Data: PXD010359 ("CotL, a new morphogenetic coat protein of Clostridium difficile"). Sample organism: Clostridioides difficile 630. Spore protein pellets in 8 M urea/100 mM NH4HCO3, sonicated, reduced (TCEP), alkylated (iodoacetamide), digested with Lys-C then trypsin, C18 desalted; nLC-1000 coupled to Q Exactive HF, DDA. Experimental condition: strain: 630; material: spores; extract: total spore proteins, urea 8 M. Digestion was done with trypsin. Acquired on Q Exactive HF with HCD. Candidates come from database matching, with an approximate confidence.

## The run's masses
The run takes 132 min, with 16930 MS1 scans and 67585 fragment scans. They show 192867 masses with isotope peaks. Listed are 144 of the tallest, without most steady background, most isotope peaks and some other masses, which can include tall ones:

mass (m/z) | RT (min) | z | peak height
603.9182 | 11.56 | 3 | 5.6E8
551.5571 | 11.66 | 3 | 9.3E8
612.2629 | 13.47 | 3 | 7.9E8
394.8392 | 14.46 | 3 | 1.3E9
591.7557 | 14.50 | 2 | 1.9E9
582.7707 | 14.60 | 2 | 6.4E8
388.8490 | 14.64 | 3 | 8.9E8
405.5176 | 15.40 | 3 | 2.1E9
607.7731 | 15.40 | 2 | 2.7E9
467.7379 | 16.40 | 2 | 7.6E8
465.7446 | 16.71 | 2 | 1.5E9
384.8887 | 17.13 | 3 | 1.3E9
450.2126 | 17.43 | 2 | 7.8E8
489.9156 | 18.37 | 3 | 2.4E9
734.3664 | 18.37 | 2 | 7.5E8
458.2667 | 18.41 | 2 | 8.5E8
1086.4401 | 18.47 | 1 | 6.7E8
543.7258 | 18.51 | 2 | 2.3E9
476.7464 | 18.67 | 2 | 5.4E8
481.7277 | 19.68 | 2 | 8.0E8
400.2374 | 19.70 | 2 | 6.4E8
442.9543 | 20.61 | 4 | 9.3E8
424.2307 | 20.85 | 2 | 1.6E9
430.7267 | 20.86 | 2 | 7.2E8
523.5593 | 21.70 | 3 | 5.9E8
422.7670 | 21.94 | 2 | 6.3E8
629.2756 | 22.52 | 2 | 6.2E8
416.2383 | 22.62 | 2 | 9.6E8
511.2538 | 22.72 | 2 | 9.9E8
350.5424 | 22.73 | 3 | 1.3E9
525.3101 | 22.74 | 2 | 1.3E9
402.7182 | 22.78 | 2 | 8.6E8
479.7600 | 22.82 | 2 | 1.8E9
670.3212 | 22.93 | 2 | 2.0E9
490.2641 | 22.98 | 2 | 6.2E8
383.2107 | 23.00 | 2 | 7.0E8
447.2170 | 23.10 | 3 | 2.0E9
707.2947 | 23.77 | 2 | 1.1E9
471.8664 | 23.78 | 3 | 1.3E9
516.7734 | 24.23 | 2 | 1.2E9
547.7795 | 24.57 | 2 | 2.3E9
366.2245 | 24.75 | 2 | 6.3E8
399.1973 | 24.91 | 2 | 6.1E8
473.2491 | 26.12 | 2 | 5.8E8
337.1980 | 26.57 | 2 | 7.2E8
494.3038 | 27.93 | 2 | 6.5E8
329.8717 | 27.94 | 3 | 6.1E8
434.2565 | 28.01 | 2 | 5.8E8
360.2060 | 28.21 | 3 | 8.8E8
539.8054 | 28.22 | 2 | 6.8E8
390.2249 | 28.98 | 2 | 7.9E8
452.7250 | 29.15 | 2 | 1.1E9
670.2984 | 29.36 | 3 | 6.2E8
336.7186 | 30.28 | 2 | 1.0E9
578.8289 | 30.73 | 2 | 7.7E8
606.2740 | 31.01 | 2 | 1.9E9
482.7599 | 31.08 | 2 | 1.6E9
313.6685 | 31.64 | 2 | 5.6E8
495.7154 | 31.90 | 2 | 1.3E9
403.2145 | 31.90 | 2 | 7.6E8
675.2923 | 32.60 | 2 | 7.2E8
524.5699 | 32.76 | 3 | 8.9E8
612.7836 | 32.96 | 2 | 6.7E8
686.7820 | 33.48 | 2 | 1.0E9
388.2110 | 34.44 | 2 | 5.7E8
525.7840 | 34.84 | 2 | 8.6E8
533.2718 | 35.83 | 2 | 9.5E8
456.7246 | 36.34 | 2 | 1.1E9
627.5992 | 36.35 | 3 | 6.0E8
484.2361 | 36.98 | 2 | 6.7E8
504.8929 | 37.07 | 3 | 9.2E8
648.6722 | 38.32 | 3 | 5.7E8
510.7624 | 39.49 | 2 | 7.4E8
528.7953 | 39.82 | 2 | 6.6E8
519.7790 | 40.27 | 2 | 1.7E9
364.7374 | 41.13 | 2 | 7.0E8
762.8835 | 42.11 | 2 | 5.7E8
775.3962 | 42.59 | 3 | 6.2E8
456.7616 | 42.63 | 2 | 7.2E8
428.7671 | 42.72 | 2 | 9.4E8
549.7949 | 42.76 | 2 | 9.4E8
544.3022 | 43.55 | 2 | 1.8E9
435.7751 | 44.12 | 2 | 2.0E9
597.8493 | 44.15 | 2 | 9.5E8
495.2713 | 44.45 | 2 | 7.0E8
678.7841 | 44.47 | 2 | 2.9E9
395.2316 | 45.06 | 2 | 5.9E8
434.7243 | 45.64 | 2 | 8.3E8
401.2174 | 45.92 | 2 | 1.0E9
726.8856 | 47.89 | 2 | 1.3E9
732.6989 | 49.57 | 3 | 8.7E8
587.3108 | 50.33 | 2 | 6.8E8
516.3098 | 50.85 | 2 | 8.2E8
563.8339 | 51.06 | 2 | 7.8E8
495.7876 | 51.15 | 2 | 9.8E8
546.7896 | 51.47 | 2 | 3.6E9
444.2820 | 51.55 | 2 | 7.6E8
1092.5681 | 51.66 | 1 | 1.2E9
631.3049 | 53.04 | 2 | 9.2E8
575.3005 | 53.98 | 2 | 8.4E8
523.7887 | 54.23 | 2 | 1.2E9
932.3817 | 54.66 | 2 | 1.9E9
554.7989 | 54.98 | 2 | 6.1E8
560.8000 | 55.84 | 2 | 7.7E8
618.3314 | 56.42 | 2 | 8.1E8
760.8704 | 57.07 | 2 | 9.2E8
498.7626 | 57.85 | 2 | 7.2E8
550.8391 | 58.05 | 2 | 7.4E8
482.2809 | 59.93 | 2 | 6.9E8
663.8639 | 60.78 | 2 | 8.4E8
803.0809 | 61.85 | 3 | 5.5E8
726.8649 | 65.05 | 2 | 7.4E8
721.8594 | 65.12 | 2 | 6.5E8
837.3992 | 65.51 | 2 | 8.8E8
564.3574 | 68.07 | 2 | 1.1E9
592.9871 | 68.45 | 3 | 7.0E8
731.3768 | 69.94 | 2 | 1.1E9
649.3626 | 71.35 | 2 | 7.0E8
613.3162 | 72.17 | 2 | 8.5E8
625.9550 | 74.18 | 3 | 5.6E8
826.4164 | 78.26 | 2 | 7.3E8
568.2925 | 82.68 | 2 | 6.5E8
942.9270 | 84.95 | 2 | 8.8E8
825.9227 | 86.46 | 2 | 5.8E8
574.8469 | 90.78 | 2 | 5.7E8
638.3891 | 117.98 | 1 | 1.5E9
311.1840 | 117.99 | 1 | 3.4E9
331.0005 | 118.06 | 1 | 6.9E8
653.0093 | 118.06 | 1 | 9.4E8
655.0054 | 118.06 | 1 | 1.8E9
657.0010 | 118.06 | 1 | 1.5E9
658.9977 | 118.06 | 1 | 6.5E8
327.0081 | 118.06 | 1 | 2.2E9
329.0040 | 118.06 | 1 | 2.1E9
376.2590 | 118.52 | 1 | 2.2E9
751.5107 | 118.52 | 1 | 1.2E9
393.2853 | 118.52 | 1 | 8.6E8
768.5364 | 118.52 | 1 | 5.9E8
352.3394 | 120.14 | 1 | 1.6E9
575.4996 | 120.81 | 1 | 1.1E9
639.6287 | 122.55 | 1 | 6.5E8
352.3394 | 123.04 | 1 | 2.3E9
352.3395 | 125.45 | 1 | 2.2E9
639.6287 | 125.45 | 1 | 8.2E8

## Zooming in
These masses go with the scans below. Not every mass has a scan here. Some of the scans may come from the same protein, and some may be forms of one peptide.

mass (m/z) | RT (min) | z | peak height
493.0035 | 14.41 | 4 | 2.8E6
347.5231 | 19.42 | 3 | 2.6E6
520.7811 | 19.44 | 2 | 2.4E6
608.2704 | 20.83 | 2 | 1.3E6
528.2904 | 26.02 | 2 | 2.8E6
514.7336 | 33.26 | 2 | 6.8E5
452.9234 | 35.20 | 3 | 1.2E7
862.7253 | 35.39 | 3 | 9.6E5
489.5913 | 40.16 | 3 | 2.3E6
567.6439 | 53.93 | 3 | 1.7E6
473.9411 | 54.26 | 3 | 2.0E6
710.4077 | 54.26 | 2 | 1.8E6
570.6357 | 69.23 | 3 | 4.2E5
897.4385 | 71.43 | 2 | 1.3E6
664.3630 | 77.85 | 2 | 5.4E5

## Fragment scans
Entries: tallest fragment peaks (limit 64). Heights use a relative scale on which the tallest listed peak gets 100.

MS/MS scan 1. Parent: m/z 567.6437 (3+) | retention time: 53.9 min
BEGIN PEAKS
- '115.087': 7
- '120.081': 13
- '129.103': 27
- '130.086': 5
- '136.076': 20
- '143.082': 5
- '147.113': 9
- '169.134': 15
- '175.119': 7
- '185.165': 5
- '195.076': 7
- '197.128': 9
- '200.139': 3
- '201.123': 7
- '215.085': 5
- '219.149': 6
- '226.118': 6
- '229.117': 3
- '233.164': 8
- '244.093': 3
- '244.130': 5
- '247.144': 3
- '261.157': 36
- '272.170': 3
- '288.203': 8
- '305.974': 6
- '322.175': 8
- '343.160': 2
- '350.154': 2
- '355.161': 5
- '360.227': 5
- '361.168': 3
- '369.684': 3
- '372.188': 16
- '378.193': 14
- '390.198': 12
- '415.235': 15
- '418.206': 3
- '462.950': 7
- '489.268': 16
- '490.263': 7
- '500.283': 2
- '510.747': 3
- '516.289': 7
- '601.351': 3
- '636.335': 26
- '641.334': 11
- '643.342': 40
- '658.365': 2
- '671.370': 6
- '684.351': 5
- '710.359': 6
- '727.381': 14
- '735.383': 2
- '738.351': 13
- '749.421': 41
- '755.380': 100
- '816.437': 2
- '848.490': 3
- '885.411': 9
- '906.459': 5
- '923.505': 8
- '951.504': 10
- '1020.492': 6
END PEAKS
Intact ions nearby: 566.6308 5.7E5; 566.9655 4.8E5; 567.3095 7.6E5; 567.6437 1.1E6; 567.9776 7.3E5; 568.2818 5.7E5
Matches:
- AAIRDNNPVIFVENK isolated at M+1	99%
Fragment annotation:
| m/z | ion |
|---|---|
| 115.087 | a2 |
| 120.081 | F immonium |
| 129.103 | y1-H2O |
| 130.086 | y1-NH3 |
| 143.082 | b2 |
| 147.113 | y1 |
| 169.134 | int PV-CO |
| 197.128 | int PV |
| 201.123 | int VE-CO |
| 219.149 | int FV-CO |
| 229.117 | int VE |
| 244.093 | int EN |
| 244.130 | y2-NH3 |
| 247.144 | int FV |
| 261.157 | y2 |
| 343.160 | int VEN |
| 360.227 | int VIF |
| 369.684 | b7-NH3++ |
| 372.188 | y3-H2O |
| 378.193 | b7++ |
| 390.198 | y3 |
| 418.206 | b8-NH3++ |
| 489.268 | y4 |
| 636.335 | y5 |
| 641.334 | b6 |
| 727.381 | a7 |
| 738.351 | b7-NH3 |
| 749.421 | y6 |
| 755.380 | b7 |
| 848.490 | y7 |
| 923.505 | a9 |
| 951.504 | b9 |

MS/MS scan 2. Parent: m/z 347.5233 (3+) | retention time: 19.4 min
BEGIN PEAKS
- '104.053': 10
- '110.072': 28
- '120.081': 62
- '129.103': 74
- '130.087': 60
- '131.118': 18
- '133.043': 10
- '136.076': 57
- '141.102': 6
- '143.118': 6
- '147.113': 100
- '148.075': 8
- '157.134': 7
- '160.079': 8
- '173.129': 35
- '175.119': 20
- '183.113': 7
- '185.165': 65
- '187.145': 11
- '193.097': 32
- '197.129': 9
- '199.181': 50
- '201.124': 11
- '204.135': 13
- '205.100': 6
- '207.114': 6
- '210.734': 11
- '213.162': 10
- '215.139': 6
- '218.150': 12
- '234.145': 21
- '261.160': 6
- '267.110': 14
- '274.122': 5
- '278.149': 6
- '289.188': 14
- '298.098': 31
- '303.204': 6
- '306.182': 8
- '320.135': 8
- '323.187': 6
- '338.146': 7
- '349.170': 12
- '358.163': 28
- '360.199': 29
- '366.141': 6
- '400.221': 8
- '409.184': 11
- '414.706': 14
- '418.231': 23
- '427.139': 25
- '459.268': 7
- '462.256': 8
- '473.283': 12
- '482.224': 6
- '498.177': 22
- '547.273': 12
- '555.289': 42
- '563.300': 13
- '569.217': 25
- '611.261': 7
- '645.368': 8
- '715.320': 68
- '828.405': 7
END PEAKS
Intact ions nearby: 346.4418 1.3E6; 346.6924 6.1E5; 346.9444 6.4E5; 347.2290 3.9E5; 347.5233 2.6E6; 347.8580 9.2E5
Matches:
- VLIC(cam)HEAAK	99%
Fragment annotation:
| m/z | ion |
|---|---|
| 110.072 | H immonium |
| 129.103 | y1-H2O |
| 130.087 | y1-NH3 |
| 133.043 | C(cam) immonium |
| 147.113 | y1 |
| 185.165 | a2 |
| 201.124 | y2-NH3 |
| 213.162 | b2 |
| 218.150 | y2 |
| 278.149 | y5++ |
| 289.188 | y3 |
| 320.135 | int HEA-H2O |
| 338.146 | int HEA |
| 358.163 | y6++ |
| 400.221 | y4-H2O |
| 409.184 | int HEAA |
| 414.706 | y7++ |
| 418.231 | y4 |
| 427.139 | int C(cam)HE |
| 498.177 | int C(cam)HEA |
| 555.289 | y5 |
| 715.320 | y6 |
| 828.405 | y7 |

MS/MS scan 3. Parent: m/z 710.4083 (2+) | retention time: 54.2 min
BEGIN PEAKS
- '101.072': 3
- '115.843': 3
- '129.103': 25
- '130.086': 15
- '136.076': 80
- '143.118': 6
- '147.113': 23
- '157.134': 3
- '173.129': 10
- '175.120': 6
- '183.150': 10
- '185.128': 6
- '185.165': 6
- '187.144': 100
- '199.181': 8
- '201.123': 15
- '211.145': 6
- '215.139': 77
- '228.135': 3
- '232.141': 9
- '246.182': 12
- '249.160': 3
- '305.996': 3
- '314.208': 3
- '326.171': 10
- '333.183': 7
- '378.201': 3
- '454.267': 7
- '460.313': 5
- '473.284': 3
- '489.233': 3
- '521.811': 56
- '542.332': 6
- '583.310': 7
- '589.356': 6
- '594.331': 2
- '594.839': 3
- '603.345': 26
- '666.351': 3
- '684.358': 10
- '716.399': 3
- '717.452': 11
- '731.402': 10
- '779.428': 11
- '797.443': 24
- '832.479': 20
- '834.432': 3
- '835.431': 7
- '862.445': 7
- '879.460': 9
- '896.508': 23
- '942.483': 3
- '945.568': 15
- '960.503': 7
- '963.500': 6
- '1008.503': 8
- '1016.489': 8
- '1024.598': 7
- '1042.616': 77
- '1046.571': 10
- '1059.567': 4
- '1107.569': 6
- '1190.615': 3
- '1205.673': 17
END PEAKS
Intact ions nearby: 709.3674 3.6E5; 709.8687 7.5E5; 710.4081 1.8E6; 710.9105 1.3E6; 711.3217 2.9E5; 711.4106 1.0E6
Matches:
- TLYPLDKETIVK	99%
Fragment annotation:
| m/z | ion |
|---|---|
| 129.103 | y1-H2O |
| 130.086 | y1-NH3 |
| 136.076 | Y immonium |
| 147.113 | y1 |
| 183.150 | int PL-CO |
| 187.144 | a2 |
| 211.145 | int PL |
| 215.139 | b2 |
| 246.182 | y2 |
| 314.208 | int TIV |
| 326.171 | int PLD |
| 378.201 | b3 |
| 454.267 | int PLDK |
| 460.313 | y4 |
| 473.284 | y8++ |
| 489.233 | int YPLD |
| 521.811 | y9++ |
| 583.310 | int PLDKE |
| 589.356 | y5 |
| 594.331 | y10-H2O++ |
| 603.345 | y10++ |
| 684.358 | int PLDKET |
| 717.452 | y6 |
| 832.479 | y7 |
| 945.568 | y8 |
| 960.503 | b8 |
| 1024.598 | y9-H2O |
| 1042.616 | y9 |
| 1205.673 | y10 |

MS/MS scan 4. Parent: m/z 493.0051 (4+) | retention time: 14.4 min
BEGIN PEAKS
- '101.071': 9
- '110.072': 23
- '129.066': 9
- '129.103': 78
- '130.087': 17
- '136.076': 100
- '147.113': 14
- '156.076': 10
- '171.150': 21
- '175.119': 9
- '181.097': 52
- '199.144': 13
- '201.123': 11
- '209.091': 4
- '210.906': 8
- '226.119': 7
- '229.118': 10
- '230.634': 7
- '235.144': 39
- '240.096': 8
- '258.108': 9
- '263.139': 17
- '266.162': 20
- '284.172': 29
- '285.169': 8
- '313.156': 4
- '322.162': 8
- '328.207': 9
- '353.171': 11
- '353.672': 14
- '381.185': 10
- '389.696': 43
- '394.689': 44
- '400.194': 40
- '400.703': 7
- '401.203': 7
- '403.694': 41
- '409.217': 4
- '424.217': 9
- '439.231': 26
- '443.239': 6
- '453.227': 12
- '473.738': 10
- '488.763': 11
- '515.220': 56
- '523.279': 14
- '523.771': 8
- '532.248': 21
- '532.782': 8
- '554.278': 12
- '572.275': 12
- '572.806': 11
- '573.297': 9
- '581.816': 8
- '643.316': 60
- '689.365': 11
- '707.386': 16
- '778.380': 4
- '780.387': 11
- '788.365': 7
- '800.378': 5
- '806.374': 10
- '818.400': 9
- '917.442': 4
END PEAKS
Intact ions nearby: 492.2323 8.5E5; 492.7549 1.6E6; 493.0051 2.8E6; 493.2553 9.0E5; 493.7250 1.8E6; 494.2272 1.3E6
Matches: no reliable match

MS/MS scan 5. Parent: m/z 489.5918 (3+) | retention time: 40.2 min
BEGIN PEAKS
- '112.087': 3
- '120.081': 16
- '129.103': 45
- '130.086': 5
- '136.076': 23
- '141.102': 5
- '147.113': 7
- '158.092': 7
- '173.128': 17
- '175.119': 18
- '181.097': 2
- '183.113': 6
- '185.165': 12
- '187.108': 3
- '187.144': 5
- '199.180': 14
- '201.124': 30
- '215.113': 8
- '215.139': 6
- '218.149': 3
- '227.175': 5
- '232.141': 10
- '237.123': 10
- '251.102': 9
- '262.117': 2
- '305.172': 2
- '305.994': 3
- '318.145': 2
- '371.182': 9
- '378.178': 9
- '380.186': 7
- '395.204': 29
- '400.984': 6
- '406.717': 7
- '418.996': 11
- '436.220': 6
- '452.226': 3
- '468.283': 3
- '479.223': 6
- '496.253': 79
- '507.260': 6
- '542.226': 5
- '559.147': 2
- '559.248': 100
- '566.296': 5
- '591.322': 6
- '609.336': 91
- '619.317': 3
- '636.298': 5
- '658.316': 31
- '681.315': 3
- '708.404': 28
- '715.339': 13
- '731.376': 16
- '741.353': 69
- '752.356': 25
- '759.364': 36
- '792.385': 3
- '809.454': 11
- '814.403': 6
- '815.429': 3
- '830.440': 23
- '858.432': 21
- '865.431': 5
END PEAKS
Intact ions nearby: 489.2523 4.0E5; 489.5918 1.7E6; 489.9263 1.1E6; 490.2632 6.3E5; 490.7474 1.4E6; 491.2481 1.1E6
Matches:
- REGTDVTVITYGR	99%
Fragment annotation:
| m/z | ion |
|---|---|
| 112.087 | R-NH3 immonium |
| 136.076 | Y immonium |
| 158.092 | y1-NH3 |
| 173.128 | int VT-CO |
| 175.119 | y1 |
| 183.113 | int VT-H2O |
| 187.144 | int IT-CO |
| 201.124 | int VT |
| 215.113 | y2-NH3 |
| 215.139 | int IT |
| 232.141 | y2 |
| 305.172 | y5++ |
| 371.182 | b7-H2O++ |
| 378.178 | y3-NH3 |
| 380.186 | b7++ |
| 395.204 | y3 |
| 479.223 | y4-NH3 |
| 496.253 | y4 |
| 542.226 | b5-NH3 |
| 559.248 | b5 |
| 609.336 | y5 |
| 658.316 | b6 |
| 708.404 | y6 |
| 741.353 | b7-H2O |
| 759.364 | b7 |
| 809.454 | y7 |
| 830.440 | a8 |
| 858.432 | b8 |

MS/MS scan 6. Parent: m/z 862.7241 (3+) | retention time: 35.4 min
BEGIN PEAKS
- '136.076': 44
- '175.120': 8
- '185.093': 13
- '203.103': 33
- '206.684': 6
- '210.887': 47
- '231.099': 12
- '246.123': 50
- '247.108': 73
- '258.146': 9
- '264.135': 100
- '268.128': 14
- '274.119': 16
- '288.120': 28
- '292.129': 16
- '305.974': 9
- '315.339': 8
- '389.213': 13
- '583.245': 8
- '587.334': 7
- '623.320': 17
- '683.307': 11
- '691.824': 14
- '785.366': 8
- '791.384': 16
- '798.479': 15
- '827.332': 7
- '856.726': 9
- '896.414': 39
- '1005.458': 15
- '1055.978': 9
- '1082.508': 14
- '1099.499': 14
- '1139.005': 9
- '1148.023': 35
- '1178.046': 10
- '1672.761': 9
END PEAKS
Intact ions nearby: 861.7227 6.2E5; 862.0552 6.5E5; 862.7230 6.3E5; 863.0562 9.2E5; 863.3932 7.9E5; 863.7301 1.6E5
Matches: unknown

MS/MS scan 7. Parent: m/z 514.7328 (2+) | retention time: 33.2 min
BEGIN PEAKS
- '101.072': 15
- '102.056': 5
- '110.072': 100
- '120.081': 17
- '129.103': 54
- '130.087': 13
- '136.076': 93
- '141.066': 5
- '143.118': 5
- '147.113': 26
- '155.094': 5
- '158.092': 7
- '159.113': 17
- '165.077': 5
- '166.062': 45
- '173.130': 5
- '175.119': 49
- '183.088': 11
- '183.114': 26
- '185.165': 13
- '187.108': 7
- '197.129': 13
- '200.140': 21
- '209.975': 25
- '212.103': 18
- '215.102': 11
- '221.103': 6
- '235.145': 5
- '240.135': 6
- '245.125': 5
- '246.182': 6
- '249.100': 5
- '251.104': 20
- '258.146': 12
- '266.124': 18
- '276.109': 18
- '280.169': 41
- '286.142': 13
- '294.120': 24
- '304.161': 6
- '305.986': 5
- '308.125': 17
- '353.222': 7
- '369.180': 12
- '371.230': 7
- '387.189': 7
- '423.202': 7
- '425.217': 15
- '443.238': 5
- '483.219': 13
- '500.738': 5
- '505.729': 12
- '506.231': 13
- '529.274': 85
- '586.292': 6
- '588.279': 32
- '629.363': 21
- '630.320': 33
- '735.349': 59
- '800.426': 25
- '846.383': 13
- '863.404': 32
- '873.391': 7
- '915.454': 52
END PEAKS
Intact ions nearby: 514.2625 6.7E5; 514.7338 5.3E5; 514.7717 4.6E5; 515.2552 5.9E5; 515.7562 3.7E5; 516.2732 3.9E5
Matches: not identified

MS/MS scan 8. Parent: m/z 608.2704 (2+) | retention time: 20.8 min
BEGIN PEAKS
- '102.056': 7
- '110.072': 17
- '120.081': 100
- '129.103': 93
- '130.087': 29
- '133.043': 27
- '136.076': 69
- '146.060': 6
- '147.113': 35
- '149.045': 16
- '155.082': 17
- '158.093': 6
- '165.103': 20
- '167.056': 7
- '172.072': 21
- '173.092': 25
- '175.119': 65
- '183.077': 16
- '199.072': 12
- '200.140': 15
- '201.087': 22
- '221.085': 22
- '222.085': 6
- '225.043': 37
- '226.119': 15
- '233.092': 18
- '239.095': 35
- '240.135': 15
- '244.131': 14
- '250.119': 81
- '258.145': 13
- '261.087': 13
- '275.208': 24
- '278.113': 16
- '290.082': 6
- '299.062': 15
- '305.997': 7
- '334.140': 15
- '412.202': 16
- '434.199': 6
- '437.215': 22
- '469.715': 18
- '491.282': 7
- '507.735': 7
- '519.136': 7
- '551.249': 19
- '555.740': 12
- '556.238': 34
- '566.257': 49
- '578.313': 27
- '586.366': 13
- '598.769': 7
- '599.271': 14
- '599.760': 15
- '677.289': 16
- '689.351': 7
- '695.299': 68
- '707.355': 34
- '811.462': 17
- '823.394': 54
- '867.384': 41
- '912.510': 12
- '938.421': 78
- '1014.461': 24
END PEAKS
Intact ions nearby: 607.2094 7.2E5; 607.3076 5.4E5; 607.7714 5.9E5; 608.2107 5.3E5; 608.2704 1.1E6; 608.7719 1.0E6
Matches:
- NYDKEEFDR	99%
Fragment annotation:
| m/z | ion |
|---|---|
| 102.056 | E immonium |
| 120.081 | F immonium |
| 136.076 | Y immonium |
| 158.093 | y1-NH3 |
| 175.119 | y1 |
| 240.135 | int KE-H2O |
| 244.131 | int DK |
| 250.119 | a2 |
| 258.145 | int KE |
| 261.087 | b2-NH3 |
| 278.113 | b2 |
| 412.202 | y6++ |
| 437.215 | y3 |
| 469.715 | y7++ |
| 551.249 | y8++ |
| 566.257 | y4 |
| 599.760 | prec-NH3++ |
| 677.289 | y5-H2O |
| 695.299 | y5 |
| 823.394 | y6 |
| 938.421 | y7 |

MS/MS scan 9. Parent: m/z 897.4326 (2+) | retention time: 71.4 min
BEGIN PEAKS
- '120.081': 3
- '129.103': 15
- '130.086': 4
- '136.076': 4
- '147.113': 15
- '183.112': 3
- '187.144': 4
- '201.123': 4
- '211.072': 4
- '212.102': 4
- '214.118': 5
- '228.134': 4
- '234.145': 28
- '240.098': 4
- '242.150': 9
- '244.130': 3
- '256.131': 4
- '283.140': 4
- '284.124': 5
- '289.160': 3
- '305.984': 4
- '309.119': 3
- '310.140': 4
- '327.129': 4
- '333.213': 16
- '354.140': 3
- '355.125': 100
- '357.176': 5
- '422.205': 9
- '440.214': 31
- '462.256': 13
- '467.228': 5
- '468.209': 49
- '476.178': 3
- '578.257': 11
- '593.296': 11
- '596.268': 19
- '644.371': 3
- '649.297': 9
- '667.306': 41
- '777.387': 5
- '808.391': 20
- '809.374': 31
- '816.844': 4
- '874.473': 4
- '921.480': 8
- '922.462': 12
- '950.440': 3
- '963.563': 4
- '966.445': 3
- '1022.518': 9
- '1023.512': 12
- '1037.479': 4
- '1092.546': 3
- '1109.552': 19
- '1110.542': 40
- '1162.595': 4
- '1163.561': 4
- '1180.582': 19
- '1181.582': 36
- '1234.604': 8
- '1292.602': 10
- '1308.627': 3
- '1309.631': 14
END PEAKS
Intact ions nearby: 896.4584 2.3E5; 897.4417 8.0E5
Matches: unassigned

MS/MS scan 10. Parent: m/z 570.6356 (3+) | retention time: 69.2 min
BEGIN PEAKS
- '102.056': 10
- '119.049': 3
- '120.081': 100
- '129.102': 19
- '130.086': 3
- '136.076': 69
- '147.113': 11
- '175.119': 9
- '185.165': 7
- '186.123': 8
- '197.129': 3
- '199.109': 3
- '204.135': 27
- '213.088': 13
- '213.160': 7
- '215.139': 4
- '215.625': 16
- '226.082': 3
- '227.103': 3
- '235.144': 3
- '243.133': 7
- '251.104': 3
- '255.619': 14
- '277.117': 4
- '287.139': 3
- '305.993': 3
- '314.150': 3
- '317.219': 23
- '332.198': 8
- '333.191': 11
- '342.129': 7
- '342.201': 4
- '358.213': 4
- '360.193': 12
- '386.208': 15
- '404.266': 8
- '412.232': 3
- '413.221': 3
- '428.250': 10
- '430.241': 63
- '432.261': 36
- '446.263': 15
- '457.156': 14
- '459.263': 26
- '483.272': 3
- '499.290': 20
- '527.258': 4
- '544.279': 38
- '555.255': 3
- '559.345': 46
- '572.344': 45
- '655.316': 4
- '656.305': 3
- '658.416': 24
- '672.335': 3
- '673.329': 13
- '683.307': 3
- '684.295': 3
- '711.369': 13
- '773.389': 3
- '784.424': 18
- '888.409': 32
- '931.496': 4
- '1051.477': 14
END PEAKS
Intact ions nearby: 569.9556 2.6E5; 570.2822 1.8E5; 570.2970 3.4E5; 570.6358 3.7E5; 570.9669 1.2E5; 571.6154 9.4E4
Matches:
- KGFVPEDDYVIEIGK isolated at M+1	90%
Fragment annotation:
| m/z | ion |
|---|---|
| 102.056 | E immonium |
| 120.081 | F immonium |
| 129.102 | y1-H2O |
| 130.086 | y1-NH3 |
| 136.076 | Y immonium |
| 147.113 | y1 |
| 185.165 | int VI-CO |
| 186.123 | b2 |
| 197.129 | int VP |
| 199.109 | int PE-CO |
| 204.135 | y2 |
| 213.160 | int VI |
| 215.139 | int IE-CO |
| 227.103 | int PE |
| 243.133 | int IE |
| 317.219 | y3 |
| 333.191 | b3 |
| 342.129 | int PED |
| 342.201 | int VIE |
| 404.266 | a4 |
| 428.250 | y4-H2O |
| 432.261 | b4 |
| 446.263 | y4 |
| 457.156 | int PEDD |
| 559.345 | y5 |
| 658.416 | y6 |
| 773.389 | b7 |
| 888.409 | b8 |
| 1051.477 | b9 |

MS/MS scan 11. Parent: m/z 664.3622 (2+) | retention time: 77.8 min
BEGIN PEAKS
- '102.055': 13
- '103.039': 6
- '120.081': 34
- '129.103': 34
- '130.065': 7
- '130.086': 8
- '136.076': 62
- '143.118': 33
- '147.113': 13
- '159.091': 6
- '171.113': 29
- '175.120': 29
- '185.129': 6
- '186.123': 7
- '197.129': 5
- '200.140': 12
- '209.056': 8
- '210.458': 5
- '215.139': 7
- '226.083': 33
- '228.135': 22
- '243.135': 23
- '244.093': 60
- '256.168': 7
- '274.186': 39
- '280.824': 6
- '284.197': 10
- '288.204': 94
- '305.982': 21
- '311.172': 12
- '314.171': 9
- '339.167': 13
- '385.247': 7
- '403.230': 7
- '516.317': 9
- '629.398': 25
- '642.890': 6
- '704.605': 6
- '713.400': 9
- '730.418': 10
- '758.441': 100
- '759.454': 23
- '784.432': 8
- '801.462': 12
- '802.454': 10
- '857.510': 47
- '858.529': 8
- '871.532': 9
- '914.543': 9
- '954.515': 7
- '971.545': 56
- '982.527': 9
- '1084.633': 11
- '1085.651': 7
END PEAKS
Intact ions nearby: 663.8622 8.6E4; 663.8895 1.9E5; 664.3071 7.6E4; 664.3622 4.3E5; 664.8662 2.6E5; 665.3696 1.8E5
Matches:
- ENINVEIIDLR	99%
Fragment annotation:
| m/z | ion |
|---|---|
| 102.055 | a1 |
| 175.120 | y1 |
| 200.140 | int NI-CO |
| 215.139 | int EI-CO |
| 226.083 | b2-H2O |
| 228.135 | int NI |
| 243.135 | int EI |
| 244.093 | b2 |
| 288.204 | y2 |
| 339.167 | b3-H2O |
| 403.230 | y3 |
| 516.317 | y4 |
| 629.398 | y5 |
| 758.441 | y6 |
| 857.510 | y7 |
| 971.545 | y8 |
| 1084.633 | y9 |

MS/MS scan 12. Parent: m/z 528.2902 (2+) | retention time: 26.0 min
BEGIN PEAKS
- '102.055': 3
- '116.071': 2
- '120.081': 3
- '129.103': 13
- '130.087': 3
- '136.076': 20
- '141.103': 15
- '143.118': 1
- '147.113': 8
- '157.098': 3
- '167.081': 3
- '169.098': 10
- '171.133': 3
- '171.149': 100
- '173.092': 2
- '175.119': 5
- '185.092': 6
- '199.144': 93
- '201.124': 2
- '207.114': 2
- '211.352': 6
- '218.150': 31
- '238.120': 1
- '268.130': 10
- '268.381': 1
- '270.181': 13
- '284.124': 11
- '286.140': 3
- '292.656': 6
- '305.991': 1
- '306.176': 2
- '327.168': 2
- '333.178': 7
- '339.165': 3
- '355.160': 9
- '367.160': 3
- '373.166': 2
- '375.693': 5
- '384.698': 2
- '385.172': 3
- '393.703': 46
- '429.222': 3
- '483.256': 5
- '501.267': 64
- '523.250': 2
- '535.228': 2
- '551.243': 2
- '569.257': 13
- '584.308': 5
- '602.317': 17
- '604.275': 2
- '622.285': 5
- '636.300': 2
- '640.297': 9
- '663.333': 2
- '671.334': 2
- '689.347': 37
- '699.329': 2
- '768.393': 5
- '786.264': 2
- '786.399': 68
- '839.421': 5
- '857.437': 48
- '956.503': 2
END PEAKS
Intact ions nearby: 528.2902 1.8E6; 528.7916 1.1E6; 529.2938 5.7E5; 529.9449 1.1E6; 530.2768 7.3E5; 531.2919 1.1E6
Matches:
- VVAPSTPADAK	99%
Fragment annotation:
| m/z | ion |
|---|---|
| 129.103 | y1-H2O |
| 130.087 | y1-NH3 |
| 141.103 | int AP-CO |
| 147.113 | y1 |
| 157.098 | int PS-CO |
| 167.081 | int PS-H2O |
| 169.098 | int AP |
| 171.149 | a2 |
| 185.092 | int PS |
| 199.144 | b2 |
| 201.124 | y2-NH3 |
| 218.150 | y2 |
| 268.130 | int PST-H2O |
| 270.181 | b3 |
| 284.124 | int PAD |
| 286.140 | int PST |
| 292.656 | y6-H2O++ |
| 333.178 | y3 |
| 355.160 | int PADA |
| 384.698 | y8-H2O++ |
| 385.172 | int TPAD |
| 393.703 | y8++ |
| 429.222 | y9++ |
| 483.256 | y5-H2O |
| 501.267 | y5 |
| 569.257 | int PSTPAD |
| 584.308 | y6-H2O |
| 602.317 | y6 |
| 671.334 | y7-H2O |
| 689.347 | y7 |
| 768.393 | y8-H2O |
| 786.399 | y8 |
| 839.421 | y9-H2O |
| 857.437 | y9 |
| 956.503 | y10 |

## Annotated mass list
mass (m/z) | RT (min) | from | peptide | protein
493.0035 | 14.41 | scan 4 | unknown | -
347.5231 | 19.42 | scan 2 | VLIC(cam)HEAAK | acoB
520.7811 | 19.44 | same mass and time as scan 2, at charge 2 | VLIC(cam)HEAAK | acoB
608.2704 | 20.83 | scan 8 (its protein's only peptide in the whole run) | NYDKEEFDR | pgi (rests on one peptide)
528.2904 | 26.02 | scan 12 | VVAPSTPADAK | acoB
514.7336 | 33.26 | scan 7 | unknown | -
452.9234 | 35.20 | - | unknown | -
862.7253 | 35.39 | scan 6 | unknown | -
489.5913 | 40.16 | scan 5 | REGTDVTVITYGR | acoB
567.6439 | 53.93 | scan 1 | AAIRDNNPVIFVENK isolated at M+1 | acoB
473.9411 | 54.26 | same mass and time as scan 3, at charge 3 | TLYPLDKETIVK | acoB
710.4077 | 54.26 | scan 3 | TLYPLDKETIVK | acoB
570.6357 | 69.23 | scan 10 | KGFVPEDDYVIEIGK isolated at M+1 | acoB
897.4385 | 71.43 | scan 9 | unknown | -
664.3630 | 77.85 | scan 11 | ENINVEIIDLR | acoB

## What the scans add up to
- Scans 1, 2, 3, 5, 10, 11 and 12: 7 peptides of Acetoin dehydrogenase E1 component (TPP-dependent beta subunit) (acoB, Q18CC3). These scans cover residues 147-157, 162-176, 182-196, 201-213, 228-250 and 258-266 of its 328 residues.